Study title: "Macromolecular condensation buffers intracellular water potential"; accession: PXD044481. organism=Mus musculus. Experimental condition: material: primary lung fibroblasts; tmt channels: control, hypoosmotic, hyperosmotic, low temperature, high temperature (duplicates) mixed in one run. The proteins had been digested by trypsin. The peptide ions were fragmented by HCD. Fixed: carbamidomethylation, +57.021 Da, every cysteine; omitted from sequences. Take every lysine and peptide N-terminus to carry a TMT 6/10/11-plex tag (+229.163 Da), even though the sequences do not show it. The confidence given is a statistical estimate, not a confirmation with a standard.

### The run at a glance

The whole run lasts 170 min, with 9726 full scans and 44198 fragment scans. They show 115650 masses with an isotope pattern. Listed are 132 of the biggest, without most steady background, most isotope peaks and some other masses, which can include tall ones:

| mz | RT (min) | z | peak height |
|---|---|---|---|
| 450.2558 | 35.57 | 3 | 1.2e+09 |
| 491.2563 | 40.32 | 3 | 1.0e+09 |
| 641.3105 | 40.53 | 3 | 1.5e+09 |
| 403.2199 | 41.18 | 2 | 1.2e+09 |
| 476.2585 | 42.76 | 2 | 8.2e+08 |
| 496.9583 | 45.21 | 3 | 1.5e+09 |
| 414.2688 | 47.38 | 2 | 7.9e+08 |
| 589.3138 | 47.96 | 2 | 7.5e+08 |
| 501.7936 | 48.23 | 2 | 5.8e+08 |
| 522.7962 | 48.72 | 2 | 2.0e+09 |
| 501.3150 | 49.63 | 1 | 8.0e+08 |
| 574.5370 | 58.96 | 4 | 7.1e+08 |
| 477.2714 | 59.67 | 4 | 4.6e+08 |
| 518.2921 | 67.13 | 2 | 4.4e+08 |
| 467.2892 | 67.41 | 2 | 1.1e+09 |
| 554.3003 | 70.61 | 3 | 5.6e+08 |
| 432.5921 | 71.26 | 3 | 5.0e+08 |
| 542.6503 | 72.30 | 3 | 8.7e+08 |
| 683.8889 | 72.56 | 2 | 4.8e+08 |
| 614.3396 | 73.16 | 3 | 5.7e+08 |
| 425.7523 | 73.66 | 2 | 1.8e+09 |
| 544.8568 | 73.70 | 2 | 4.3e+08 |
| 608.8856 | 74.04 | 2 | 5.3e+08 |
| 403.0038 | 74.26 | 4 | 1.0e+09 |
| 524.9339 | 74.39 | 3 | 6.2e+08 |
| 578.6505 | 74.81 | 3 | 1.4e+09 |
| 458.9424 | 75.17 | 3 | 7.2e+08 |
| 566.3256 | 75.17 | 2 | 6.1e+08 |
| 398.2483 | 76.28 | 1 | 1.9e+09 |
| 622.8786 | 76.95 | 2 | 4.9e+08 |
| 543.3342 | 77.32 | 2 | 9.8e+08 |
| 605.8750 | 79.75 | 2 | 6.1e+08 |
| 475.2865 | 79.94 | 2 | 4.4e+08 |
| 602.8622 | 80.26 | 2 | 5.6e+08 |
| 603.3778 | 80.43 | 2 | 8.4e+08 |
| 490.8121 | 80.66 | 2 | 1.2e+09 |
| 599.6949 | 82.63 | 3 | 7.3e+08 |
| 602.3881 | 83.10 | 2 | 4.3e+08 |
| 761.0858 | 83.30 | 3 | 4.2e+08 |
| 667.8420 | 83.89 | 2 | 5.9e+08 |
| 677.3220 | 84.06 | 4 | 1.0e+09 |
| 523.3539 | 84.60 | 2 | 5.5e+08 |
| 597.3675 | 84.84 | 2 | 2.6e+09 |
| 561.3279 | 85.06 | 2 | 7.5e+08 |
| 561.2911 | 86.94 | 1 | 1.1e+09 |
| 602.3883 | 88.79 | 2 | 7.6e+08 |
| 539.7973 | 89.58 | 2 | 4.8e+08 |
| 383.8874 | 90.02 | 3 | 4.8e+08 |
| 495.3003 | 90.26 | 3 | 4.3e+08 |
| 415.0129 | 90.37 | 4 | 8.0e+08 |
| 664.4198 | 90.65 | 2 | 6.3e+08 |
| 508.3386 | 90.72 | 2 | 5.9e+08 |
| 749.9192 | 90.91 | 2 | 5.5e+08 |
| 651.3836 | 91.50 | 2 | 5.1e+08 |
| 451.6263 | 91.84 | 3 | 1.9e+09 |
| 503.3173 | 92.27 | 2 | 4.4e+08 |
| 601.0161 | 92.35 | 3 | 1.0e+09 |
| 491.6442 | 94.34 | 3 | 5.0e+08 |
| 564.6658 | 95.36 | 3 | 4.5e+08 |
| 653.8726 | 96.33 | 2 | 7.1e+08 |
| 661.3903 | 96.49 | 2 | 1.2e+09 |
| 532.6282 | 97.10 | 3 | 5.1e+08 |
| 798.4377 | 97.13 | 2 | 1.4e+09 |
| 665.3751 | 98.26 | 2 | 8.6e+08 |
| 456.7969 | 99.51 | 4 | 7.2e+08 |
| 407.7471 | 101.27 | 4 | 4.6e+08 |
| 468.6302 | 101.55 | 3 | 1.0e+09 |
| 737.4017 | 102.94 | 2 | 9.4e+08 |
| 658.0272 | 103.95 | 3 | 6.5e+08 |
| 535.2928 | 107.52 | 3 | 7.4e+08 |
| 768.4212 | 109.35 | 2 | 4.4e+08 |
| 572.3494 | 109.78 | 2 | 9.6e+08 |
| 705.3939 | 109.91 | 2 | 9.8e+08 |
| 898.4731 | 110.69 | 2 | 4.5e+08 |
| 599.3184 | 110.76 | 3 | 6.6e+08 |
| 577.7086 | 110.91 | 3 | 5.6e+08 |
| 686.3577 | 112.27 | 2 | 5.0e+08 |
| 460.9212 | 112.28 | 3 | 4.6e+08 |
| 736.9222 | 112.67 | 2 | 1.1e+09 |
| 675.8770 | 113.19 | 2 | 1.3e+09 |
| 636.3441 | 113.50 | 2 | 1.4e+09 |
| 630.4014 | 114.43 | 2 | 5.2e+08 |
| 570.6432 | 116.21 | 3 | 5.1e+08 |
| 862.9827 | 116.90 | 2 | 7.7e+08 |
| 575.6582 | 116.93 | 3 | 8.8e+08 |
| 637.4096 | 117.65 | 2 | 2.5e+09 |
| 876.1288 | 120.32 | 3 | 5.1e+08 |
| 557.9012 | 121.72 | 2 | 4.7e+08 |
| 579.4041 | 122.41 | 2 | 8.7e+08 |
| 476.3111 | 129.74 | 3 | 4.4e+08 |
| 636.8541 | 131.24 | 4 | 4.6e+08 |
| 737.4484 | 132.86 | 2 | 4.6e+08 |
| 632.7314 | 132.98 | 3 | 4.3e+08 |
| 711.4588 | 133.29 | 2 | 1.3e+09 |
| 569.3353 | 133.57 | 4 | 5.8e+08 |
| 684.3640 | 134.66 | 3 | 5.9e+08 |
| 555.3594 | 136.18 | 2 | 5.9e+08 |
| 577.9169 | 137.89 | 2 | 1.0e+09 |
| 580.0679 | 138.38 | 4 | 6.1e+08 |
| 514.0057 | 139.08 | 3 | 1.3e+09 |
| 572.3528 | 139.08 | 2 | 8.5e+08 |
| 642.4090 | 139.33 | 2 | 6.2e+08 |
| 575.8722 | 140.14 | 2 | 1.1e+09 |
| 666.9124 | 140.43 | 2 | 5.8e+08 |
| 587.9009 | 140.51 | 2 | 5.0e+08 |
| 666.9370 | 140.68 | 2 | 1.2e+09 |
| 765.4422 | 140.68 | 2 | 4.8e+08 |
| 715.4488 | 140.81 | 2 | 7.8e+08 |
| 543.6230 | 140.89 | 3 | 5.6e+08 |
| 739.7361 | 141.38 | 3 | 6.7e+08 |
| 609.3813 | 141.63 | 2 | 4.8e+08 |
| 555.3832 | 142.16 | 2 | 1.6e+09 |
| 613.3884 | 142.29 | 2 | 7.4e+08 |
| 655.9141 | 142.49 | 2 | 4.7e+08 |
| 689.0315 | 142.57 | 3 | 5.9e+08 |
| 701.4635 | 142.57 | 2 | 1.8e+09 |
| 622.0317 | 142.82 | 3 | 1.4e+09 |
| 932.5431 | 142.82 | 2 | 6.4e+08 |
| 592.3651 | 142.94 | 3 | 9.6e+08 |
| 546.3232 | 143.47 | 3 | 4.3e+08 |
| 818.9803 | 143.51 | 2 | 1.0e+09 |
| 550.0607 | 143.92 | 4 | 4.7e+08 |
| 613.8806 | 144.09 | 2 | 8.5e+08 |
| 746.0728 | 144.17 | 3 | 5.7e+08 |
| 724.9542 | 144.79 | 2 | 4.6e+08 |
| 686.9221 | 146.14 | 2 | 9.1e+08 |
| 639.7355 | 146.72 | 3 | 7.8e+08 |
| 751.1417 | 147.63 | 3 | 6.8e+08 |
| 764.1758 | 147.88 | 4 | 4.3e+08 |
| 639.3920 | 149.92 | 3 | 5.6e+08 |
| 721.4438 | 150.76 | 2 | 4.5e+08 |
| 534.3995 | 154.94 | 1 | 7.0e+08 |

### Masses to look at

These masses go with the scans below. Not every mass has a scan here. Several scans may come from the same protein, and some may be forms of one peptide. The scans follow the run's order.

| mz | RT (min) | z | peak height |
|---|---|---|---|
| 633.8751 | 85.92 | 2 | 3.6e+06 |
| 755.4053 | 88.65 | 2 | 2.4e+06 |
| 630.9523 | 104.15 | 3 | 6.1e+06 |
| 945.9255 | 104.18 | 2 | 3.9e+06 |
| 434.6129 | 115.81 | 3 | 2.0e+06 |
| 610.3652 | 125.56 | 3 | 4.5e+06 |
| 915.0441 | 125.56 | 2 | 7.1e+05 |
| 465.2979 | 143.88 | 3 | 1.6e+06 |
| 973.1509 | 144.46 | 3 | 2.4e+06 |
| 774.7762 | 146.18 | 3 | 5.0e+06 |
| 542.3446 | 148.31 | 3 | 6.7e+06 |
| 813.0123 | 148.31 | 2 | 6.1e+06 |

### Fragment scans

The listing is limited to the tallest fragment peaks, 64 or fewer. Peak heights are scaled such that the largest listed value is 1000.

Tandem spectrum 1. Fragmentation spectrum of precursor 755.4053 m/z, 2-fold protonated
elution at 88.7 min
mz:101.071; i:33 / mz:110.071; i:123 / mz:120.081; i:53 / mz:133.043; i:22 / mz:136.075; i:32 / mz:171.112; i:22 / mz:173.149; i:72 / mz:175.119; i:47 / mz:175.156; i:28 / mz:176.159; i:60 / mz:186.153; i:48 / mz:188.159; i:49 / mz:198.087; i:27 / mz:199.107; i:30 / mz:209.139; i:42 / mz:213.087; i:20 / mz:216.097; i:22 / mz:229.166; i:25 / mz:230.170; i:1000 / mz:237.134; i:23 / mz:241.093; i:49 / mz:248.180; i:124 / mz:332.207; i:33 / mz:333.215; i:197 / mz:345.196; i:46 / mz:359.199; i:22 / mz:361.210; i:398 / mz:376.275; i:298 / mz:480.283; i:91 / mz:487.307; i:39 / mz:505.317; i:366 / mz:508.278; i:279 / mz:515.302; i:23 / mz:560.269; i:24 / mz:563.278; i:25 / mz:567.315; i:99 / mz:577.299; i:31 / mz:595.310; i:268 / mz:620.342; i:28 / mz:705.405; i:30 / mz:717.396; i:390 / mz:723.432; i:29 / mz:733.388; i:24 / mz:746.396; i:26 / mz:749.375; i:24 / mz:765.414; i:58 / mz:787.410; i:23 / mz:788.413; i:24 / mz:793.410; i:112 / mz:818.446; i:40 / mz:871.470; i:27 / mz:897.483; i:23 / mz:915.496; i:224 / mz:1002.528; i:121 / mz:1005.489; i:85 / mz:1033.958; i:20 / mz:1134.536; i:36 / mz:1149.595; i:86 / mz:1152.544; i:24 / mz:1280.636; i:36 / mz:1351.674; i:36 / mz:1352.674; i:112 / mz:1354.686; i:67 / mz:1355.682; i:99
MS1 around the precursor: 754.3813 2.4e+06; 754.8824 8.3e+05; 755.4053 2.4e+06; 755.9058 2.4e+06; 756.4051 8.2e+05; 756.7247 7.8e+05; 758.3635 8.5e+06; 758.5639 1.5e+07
Plausible peptides:
* MFSPTPDEK, 0.99
Fragment ions:
* 120.081 = immonium F
* 171.112 = internal PT-28
* 199.107 = internal PT
* 213.087 = internal PD
* 230.170 = cleaved tag
* 333.215 = a1
* 359.199 = y4^2
* 361.210 = b1
* 376.275 = y1
* 480.283 = a2
* 487.307 = y2-18
* 505.317 = y2
* 508.278 = b2
* 567.315 = a3
* 577.299 = b3-18
* 595.310 = b3
* 620.342 = y3
* 717.396 = y4
* 746.396 = precursor-18^2
* 765.414 = a5
* 793.410 = b5
* 818.446 = y5
* 897.483 = y6-18
* 915.496 = y6
* 1002.528 = y7
* 1005.489 = b7
* 1134.536 = b8
* 1149.595 = y8

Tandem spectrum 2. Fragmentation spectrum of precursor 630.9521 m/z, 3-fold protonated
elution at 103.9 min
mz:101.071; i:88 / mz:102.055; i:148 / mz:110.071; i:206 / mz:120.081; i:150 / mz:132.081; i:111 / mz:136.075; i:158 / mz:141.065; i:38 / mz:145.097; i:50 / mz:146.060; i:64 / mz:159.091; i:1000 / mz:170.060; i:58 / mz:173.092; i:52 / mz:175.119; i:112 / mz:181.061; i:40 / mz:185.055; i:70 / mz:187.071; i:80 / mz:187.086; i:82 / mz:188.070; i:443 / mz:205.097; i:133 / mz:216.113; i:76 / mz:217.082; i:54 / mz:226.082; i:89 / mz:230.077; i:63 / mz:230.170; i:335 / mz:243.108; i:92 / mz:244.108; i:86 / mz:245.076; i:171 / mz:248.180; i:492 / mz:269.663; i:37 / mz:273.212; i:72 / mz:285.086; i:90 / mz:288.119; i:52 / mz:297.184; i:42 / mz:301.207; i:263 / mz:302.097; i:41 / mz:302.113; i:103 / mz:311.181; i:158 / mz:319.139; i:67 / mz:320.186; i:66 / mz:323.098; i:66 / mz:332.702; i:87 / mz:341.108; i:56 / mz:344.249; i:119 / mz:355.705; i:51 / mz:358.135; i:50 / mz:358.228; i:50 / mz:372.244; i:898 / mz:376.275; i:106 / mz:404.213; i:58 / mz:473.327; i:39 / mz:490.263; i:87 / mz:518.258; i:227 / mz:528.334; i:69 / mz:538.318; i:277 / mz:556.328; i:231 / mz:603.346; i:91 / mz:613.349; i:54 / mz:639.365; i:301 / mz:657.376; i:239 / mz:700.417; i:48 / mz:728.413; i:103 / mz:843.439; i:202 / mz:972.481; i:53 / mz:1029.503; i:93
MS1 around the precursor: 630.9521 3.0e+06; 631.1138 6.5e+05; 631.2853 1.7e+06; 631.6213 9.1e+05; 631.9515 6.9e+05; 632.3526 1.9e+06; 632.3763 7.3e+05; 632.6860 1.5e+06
Plausible peptides:
* AAPSTADEGWDNQNW, 0.99
Fragment ions:
* 101.071 = immonium Q
* 102.055 = immonium E
* 145.097 = internal TA-28
* 159.091 = immonium W
* 173.092 = internal TA
* 187.071 = internal AD
* 187.086 = y1-18
* 205.097 = y1
* 216.113 = internal GW-28
* 217.082 = internal DE-28
* 230.077 = internal DN
* 230.170 = cleaved tag
* 243.108 = internal NQ
* 244.108 = internal GW
* 245.076 = internal DE
* 273.212 = a1
* 288.119 = internal TAD
* 301.207 = b1
* 302.097 = internal DEG
* 302.113 = y2-17
* 319.139 = y2
* 344.249 = a2
* 358.135 = internal DNQ
* 372.244 = b2
* 528.334 = a4
* 538.318 = b4-18
* 556.328 = b4
* 639.365 = b5-18
* 657.376 = b5
* 700.417 = a6
* 728.413 = b6
* 843.439 = b7
* 972.481 = b8
* 1029.503 = b9

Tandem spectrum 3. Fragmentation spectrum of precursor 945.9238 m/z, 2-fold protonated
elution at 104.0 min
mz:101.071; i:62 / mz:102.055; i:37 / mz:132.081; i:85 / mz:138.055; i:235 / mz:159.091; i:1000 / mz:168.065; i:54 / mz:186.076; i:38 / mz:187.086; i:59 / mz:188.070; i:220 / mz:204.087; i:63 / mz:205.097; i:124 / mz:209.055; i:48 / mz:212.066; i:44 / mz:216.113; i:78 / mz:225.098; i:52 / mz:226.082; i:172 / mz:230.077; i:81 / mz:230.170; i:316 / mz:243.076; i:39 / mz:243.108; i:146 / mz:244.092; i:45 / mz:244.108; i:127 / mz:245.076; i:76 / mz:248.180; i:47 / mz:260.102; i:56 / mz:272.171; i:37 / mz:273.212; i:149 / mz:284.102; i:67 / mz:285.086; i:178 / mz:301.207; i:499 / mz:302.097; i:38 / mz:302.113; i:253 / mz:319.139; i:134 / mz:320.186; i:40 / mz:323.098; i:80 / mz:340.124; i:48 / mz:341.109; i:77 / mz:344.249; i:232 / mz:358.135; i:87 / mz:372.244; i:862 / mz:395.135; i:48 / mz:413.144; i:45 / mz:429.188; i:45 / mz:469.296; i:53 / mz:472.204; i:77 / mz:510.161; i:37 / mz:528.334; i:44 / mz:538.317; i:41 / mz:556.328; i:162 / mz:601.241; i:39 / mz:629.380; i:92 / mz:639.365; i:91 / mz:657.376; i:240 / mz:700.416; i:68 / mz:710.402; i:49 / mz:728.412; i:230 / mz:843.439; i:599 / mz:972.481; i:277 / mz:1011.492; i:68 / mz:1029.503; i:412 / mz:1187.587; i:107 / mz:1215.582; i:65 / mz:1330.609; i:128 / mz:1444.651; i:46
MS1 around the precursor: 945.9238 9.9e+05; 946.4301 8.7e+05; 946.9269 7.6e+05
The same neutral mass as scan 2, at another charge and at about the same time. Shared peaks include that scan's b4, b5, b6, b7, b8, b9, y1 and y2.
Plausible peptides:
* AAPSTADEGWDNQNW, 0.99
Fragment ions:
* 101.071 = immonium Q
* 102.055 = immonium E
* 159.091 = immonium W
* 187.086 = y1-18
* 205.097 = y1
* 216.113 = internal GW-28
* 230.077 = internal DN
* 230.170 = cleaved tag
* 243.108 = internal NQ
* 244.108 = internal GW
* 245.076 = internal DE
* 273.212 = a1
* 301.207 = b1
* 302.097 = internal DEG
* 302.113 = y2-17
* 319.139 = y2
* 344.249 = a2
* 358.135 = internal DNQ
* 372.244 = b2
* 429.188 = y3-18
* 469.296 = b3
* 472.204 = internal PSTAD
* 528.334 = a4
* 538.317 = b4-18
* 556.328 = b4
* 601.241 = internal PSTADE
* 629.380 = a5
* 639.365 = b5-18
* 657.376 = b5
* 700.416 = a6
* 710.402 = b6-18
* 728.412 = b6
* 843.439 = b7
* 972.481 = b8
* 1011.492 = b9-18
* 1029.503 = b9
* 1187.587 = a10
* 1215.582 = b10
* 1330.609 = b11
* 1444.651 = b12

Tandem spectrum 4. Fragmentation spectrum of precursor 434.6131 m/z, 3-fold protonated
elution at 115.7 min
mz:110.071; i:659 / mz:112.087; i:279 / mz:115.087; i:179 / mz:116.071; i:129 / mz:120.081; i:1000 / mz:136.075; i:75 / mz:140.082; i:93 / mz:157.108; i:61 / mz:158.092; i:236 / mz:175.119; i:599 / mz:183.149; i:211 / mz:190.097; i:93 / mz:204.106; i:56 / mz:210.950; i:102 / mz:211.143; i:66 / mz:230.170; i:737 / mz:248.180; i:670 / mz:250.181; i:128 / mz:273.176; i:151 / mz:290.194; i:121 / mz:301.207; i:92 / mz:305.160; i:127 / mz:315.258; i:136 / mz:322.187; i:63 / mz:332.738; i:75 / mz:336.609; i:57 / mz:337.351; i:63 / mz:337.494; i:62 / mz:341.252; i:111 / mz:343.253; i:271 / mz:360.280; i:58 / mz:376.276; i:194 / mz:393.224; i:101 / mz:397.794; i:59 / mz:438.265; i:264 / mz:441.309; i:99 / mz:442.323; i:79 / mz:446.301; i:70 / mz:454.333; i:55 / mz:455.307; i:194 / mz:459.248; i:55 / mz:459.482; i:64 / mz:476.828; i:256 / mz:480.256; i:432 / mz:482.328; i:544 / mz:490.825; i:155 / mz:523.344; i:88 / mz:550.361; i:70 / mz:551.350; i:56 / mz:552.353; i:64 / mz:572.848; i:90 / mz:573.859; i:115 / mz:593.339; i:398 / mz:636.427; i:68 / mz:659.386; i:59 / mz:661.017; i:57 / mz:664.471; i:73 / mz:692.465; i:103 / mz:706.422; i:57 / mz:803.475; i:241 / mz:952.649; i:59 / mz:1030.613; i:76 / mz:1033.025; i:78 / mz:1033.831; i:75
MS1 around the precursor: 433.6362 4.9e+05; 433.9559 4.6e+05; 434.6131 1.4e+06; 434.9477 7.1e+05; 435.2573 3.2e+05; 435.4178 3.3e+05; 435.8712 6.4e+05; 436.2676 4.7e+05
Plausible peptides:
* IRPILSAFR, 0.99
Fragment ions:
* 112.087 = immonium R-17
* 120.081 = immonium F
* 157.108 = y1-18
* 158.092 = y1-17
* 175.119 = y1
* 183.149 = internal PI-28
* 211.143 = internal PI
* 230.170 = cleaved tag
* 250.181 = b2^2
* 290.194 = b3-17^2
* 305.160 = y2-17
* 315.258 = a1
* 322.187 = y2
* 343.253 = b1
* 393.224 = y3
* 446.301 = b6-18^2
* 455.307 = b6^2
* 480.256 = y4
* 482.328 = b2-17
* 490.825 = b7^2
* 593.339 = y5
* 692.465 = b4-17
* 706.422 = y6
* 803.475 = y7

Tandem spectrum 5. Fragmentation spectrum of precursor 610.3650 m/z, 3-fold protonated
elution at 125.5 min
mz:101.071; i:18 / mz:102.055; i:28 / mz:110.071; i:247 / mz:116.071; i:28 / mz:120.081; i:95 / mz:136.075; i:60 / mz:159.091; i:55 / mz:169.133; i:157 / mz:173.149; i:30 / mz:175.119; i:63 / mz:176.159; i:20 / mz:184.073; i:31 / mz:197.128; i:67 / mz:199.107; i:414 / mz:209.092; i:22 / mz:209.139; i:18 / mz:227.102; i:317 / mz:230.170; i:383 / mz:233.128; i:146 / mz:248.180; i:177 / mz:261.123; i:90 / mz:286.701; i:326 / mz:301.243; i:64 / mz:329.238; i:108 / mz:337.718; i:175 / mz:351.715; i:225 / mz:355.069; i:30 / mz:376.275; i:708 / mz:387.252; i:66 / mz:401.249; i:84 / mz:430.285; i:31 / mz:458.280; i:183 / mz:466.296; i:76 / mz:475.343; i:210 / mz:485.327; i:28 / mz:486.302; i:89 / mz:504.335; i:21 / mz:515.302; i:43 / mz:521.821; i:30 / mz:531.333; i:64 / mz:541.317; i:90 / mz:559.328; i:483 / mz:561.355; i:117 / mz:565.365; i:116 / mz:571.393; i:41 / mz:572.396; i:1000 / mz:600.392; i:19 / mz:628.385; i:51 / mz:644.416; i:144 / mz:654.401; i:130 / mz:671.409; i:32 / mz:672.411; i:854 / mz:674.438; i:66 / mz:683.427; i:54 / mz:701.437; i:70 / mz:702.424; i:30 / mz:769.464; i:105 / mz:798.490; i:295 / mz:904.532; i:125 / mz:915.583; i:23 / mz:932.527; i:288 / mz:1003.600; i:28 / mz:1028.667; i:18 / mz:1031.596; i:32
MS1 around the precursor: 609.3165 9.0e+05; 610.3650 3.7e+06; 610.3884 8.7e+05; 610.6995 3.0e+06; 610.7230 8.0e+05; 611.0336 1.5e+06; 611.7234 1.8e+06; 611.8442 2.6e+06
Plausible peptides:
* VETLPYVPEPVK, 0.99
Fragment ions:
* 102.055 = immonium E
* 136.075 = immonium Y
* 169.133 = internal VP-28
* 197.128 = internal VP
* 199.107 = internal PE-28
* 209.092 = internal PE-18
* 227.102 = internal PE
* 230.170 = cleaved tag
* 233.128 = internal PY-28
* 261.123 = internal PY
* 286.701 = y3^2
* 301.243 = a1
* 329.238 = b1
* 376.275 = y1
* 430.285 = a2
* 458.280 = b2
* 475.343 = y2
* 531.333 = a3
* 541.317 = b3-18
* 559.328 = b3
* 572.396 = y3
* 644.416 = a4
* 654.401 = b4-18
* 672.411 = b4
* 683.427 = y4-18
* 701.437 = y4
* 769.464 = b5
* 798.490 = y5
* 904.532 = a6
* 932.527 = b6
* 1003.600 = a7
* 1031.596 = b7

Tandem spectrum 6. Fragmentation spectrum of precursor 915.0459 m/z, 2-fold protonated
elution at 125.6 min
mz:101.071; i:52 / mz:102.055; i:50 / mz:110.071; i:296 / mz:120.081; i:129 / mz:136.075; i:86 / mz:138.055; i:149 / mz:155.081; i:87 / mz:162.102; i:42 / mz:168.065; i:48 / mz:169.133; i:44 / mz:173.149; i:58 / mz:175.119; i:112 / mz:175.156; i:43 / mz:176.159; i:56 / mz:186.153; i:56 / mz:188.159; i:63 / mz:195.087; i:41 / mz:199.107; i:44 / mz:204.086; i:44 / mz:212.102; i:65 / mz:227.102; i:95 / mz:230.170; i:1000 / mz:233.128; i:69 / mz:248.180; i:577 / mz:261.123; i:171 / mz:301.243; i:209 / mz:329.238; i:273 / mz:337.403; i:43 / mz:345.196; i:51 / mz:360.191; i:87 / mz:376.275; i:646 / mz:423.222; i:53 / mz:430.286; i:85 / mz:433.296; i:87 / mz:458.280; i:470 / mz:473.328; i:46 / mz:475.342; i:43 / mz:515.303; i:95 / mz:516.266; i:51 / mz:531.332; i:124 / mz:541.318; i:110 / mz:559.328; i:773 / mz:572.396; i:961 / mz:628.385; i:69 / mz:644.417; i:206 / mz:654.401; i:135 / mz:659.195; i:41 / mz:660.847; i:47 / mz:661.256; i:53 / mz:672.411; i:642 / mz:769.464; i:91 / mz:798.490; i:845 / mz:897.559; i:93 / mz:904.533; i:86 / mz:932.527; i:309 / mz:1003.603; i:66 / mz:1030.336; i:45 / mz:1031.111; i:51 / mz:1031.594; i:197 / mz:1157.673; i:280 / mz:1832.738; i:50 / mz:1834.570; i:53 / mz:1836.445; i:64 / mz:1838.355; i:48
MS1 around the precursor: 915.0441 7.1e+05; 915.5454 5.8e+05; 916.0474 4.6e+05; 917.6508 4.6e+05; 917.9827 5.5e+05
Same neutral mass as scan 5, in a different charge state and at about the same time. Shared peaks include scan 5's b4, b5, b6, b7, y1, y2, y3 and y5.
Plausible peptides:
* VETLPYVPEPVK, 0.99
Fragment ions:
* 102.055 = immonium E
* 136.075 = immonium Y
* 199.107 = internal PE-28
* 227.102 = internal PE
* 230.170 = cleaved tag
* 233.128 = internal PY-28
* 261.123 = internal PY
* 301.243 = a1
* 329.238 = b1
* 360.191 = internal PYV
* 376.275 = y1
* 423.222 = internal VPEP
* 430.286 = a2
* 458.280 = b2
* 475.342 = y2
* 531.332 = a3
* 541.318 = b3-18
* 559.328 = b3
* 572.396 = y3
* 644.417 = a4
* 654.401 = b4-18
* 672.411 = b4
* 769.464 = b5
* 798.490 = y5
* 897.559 = y6
* 904.533 = a6
* 932.527 = b6
* 1003.603 = a7
* 1031.594 = b7
* 1157.673 = y8

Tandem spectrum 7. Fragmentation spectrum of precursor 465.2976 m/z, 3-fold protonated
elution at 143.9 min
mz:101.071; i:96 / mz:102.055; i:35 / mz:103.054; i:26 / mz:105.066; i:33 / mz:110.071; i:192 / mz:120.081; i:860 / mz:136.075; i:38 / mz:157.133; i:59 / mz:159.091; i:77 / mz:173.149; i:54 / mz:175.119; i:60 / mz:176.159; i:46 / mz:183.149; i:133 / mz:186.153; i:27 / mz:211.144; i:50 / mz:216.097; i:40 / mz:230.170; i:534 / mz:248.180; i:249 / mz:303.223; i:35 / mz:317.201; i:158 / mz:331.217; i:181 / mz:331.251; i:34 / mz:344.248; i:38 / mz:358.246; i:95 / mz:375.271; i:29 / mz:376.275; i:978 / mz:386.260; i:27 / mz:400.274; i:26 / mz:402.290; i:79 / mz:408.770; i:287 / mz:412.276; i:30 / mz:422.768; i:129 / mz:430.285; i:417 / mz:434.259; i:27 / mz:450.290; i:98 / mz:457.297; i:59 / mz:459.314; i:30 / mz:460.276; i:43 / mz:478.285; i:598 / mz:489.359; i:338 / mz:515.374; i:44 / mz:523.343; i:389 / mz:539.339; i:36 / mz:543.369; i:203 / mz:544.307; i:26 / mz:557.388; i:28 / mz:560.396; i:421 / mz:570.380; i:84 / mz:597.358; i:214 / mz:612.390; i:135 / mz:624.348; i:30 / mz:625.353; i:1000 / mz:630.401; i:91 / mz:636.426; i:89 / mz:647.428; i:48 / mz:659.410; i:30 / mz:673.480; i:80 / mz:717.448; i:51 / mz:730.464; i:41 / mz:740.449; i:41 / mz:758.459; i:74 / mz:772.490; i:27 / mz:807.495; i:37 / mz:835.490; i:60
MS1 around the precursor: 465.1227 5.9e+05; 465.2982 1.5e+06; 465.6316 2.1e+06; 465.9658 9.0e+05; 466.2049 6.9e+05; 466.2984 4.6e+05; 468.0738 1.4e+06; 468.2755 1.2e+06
Plausible peptides:
* SLLSQLFK, 0.99
Fragment ions:
* 101.071 = immonium Q
* 120.081 = immonium F
* 230.170 = cleaved tag
* 317.201 = b1
* 376.275 = y1
* 402.290 = a2
* 412.276 = b2-18
* 430.285 = b2
* 515.374 = a3
* 523.343 = y2
* 543.369 = b3
* 612.390 = b4-18
* 630.401 = b4
* 636.426 = y3
* 730.464 = a5
* 740.449 = b5-18
* 758.459 = b5

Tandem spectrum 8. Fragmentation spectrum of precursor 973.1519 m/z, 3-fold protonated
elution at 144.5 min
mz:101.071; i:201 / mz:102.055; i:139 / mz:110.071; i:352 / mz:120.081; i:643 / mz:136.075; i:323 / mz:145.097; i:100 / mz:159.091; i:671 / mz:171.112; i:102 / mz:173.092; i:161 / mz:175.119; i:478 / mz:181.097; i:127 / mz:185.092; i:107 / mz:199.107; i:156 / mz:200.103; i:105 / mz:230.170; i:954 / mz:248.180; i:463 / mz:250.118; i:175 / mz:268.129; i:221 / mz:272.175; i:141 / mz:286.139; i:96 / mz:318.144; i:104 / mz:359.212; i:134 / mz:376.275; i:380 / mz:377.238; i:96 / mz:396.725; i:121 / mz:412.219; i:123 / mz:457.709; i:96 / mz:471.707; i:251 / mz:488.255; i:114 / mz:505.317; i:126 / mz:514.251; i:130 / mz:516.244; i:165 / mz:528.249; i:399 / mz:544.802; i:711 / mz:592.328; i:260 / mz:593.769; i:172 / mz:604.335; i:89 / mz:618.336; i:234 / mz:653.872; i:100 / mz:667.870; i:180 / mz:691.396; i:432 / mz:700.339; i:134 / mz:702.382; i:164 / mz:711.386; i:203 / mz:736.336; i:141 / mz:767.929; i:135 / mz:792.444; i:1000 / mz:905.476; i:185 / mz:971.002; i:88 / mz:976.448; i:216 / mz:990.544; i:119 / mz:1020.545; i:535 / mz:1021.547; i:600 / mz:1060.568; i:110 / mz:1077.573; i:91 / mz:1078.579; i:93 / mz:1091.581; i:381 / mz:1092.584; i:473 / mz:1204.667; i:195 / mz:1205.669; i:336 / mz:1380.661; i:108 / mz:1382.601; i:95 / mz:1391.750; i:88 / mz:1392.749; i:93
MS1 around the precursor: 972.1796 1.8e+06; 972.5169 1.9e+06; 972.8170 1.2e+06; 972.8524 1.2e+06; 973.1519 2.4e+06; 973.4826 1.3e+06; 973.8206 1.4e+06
Plausible peptides:
* EEQKDFVSLYQDFENFYTR selected as M+1, 0.90
Fragment ions:
* 101.071 = immonium Q
* 102.055 = immonium E
* 120.081 = immonium F
* 136.075 = immonium Y
* 175.119 = y1
* 230.170 = cleaved tag
* 359.212 = b1
* 488.255 = b2
* 544.802 = b5^2
* 618.336 = b6^2
* 667.870 = b7^2
* 700.339 = y5
* 702.382 = b8-18^2
* 711.386 = b8^2
* 767.929 = b9^2
* 971.002 = b12^2
* 976.448 = y7
* 1382.601 = y10

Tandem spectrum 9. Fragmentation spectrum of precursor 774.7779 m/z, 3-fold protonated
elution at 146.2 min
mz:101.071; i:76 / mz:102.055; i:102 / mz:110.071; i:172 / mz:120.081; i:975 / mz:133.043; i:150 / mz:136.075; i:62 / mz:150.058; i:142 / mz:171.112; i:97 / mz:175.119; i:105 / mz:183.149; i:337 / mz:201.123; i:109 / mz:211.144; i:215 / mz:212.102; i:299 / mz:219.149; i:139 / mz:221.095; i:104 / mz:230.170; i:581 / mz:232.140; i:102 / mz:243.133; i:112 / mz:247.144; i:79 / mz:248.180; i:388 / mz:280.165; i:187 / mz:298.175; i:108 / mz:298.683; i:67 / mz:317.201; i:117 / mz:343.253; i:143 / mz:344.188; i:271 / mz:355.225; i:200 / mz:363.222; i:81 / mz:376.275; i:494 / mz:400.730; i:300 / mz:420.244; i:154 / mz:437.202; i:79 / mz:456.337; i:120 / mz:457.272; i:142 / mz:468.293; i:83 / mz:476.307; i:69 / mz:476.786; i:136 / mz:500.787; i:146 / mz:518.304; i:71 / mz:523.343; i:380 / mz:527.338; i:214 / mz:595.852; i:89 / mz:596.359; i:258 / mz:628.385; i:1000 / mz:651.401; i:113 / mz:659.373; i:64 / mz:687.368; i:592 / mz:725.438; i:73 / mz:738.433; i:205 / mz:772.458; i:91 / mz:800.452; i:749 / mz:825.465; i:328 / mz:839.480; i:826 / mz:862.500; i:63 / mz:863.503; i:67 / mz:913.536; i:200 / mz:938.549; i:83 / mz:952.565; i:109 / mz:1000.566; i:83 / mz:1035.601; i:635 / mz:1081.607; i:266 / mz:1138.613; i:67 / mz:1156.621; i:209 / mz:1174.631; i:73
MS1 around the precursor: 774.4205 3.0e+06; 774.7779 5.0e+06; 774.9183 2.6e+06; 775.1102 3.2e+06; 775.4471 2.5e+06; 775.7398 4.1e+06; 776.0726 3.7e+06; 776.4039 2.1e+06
Plausible peptides:
* SPLCLLSSSLPLSSQFK, 0.99
Fragment ions:
* 101.071 = immonium Q
* 120.081 = immonium F
* 133.043 = immonium C(cam)
* 230.170 = cleaved tag
* 280.165 = internal SLP-18
* 298.175 = internal SLP
* 317.201 = b1
* 376.275 = y1
* 518.304 = y7^2
* 523.343 = y2
* 527.338 = b3
* 651.401 = y3
* 659.373 = a4
* 687.368 = b4
* 738.433 = y4
* 772.458 = a5
* 800.452 = b5
* 825.465 = y5
* 913.536 = b6
* 938.549 = y6
* 1000.566 = b7
* 1035.601 = y7
* 1156.621 = b9-18
* 1174.631 = b9

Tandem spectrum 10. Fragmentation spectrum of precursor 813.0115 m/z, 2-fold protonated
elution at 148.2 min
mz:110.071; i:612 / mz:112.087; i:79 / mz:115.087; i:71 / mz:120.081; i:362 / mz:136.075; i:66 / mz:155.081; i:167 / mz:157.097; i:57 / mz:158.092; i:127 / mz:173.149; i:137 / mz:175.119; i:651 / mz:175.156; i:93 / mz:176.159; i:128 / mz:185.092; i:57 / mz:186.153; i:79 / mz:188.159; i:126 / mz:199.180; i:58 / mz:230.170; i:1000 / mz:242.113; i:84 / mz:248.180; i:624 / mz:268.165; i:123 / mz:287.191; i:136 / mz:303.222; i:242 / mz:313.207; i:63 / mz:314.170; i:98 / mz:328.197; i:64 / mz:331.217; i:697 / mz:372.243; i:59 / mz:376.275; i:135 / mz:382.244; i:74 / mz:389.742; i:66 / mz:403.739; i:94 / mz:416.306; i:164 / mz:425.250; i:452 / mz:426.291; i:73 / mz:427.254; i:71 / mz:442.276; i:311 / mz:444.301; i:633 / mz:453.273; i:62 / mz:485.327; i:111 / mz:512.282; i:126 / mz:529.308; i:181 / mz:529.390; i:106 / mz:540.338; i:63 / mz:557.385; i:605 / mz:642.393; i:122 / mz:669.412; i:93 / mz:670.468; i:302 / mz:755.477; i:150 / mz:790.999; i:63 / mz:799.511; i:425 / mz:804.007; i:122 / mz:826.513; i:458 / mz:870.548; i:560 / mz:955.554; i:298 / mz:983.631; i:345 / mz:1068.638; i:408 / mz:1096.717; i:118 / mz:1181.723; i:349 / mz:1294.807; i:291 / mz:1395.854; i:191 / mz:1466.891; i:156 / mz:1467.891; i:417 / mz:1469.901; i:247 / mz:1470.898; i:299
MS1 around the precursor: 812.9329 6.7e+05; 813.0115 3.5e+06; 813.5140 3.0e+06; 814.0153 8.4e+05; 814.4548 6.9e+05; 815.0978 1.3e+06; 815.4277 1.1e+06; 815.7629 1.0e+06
Plausible peptides:
* TLLLEALISPGLR, 0.99
Fragment ions:
* 112.087 = immonium R-17
* 155.081 = internal PG
* 157.097 = internal SP-28
* 158.092 = y1-17
* 175.119 = y1
* 185.092 = internal SP
* 230.170 = cleaved tag
* 242.113 = internal SPG
* 268.165 = internal PGL
* 303.222 = a1
* 314.170 = internal LEA
* 328.197 = y3-17
* 331.217 = b1
* 416.306 = a2
* 425.250 = y4-17
* 426.291 = b2-18
* 427.254 = internal LLEA
* 442.276 = y4
* 444.301 = b2
* 512.282 = y5-17
* 529.308 = y5
* 529.390 = a3
* 557.385 = b3
* 642.393 = y6
* 670.468 = b4
* 755.477 = y7
* 799.511 = b5
* 804.007 = precursor-18^2
* 826.513 = y8
* 870.548 = b6
* 955.554 = y9
* 983.631 = b7
* 1068.638 = y10
* 1096.717 = b8
* 1181.723 = y11
* 1294.807 = y12

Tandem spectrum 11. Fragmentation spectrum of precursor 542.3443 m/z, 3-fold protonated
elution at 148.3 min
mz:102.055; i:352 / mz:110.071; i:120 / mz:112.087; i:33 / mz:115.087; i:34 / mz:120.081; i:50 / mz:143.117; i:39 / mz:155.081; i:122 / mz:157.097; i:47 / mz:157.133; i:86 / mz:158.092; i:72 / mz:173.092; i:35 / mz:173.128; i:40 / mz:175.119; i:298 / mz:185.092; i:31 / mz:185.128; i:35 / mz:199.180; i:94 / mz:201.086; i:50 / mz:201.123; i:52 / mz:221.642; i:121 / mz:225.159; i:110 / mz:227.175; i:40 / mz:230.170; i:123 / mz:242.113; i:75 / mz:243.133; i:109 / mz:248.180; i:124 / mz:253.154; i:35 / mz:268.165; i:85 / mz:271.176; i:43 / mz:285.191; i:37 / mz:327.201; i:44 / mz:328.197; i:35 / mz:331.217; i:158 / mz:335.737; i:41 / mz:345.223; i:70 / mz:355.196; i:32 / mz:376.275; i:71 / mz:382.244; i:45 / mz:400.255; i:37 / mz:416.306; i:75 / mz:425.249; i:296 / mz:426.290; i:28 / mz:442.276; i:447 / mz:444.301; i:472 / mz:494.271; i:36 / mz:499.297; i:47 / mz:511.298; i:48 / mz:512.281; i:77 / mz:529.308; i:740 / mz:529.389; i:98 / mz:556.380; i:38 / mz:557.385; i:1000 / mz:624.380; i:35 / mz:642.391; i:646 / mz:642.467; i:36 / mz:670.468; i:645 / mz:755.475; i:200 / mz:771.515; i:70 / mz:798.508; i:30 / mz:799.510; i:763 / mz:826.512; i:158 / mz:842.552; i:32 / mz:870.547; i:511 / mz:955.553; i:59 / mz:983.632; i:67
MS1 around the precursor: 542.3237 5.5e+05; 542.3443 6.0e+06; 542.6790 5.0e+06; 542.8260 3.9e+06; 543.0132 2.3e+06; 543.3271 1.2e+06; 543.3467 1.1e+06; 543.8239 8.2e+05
Same neutral mass as scan 10, in a different charge state and at about the same time. Recurring here: scan 10's b7, y1, y4, y5, y6, y7, y8 and y9.
Plausible peptides:
* TLLLEALISPGLR, 0.99
Fragment ions:
* 102.055 = immonium E
* 112.087 = immonium R-17
* 155.081 = internal PG
* 157.097 = internal SP-28
* 157.133 = internal AL-28
* 158.092 = y1-17
* 173.092 = internal EA-28
* 173.128 = internal IS-28
* 175.119 = y1
* 185.092 = internal SP
* 185.128 = internal AL
* 199.180 = internal LL-28
* 201.086 = internal EA
* 201.123 = internal IS
* 221.642 = y4^2
* 227.175 = internal LL
* 230.170 = cleaved tag
* 242.113 = internal SPG
* 243.133 = internal LE
* 268.165 = internal PGL
* 271.176 = y2-17
* 328.197 = y3-17
* 331.217 = b1
* 345.223 = y3
* 355.196 = internal ISPG
* 416.306 = a2
* 425.249 = y4-17
* 426.290 = b2-18
* 442.276 = y4
* 444.301 = b2
* 511.298 = y5-18
* 512.281 = y5-17
* 529.308 = y5
* 529.389 = a3
* 557.385 = b3
* 624.380 = y6-18
* 642.391 = y6
* 670.468 = b4
* 755.475 = y7
* 771.515 = a5
* 799.510 = b5
* 826.512 = y8
* 842.552 = a6
* 870.547 = b6
* 955.553 = y9
* 983.632 = b7

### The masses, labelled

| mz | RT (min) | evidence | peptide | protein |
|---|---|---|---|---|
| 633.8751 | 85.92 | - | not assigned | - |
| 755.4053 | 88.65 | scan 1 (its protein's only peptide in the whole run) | MFSPTPDEK | Cpz (rests on one peptide) |
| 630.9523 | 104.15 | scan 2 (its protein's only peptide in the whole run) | AAPSTADEGWDNQNW | Arfgap1 (rests on one peptide) |
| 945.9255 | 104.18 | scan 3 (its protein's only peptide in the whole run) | AAPSTADEGWDNQNW | Arfgap1 (rests on one peptide) |
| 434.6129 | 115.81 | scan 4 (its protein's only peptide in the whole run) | IRPILSAFR | Loxl2 (rests on one peptide) |
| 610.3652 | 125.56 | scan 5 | VETLPYVPEPVK | Ahctf1 |
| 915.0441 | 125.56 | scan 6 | VETLPYVPEPVK | Ahctf1 |
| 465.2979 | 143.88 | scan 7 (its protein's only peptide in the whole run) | SLLSQLFK | Nek1 (rests on one peptide) |
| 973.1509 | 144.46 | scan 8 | EEQKDFVSLYQDFENFYTR selected as M+1 | - |
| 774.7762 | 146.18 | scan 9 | SPLCLLSSSLPLSSQFK | Ahctf1 |
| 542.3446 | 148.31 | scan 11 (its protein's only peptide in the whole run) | TLLLEALISPGLR | Ghdc (rests on one peptide) |
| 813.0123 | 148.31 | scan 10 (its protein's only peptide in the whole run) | TLLLEALISPGLR | Ghdc (rests on one peptide) |

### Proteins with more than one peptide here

- Scans 5, 6 and 9: 2 peptides of Protein ELYS (Ahctf1, Q8CJF7). These scans cover residues 1142-1158 and 1650-1661 of its 2243 residues.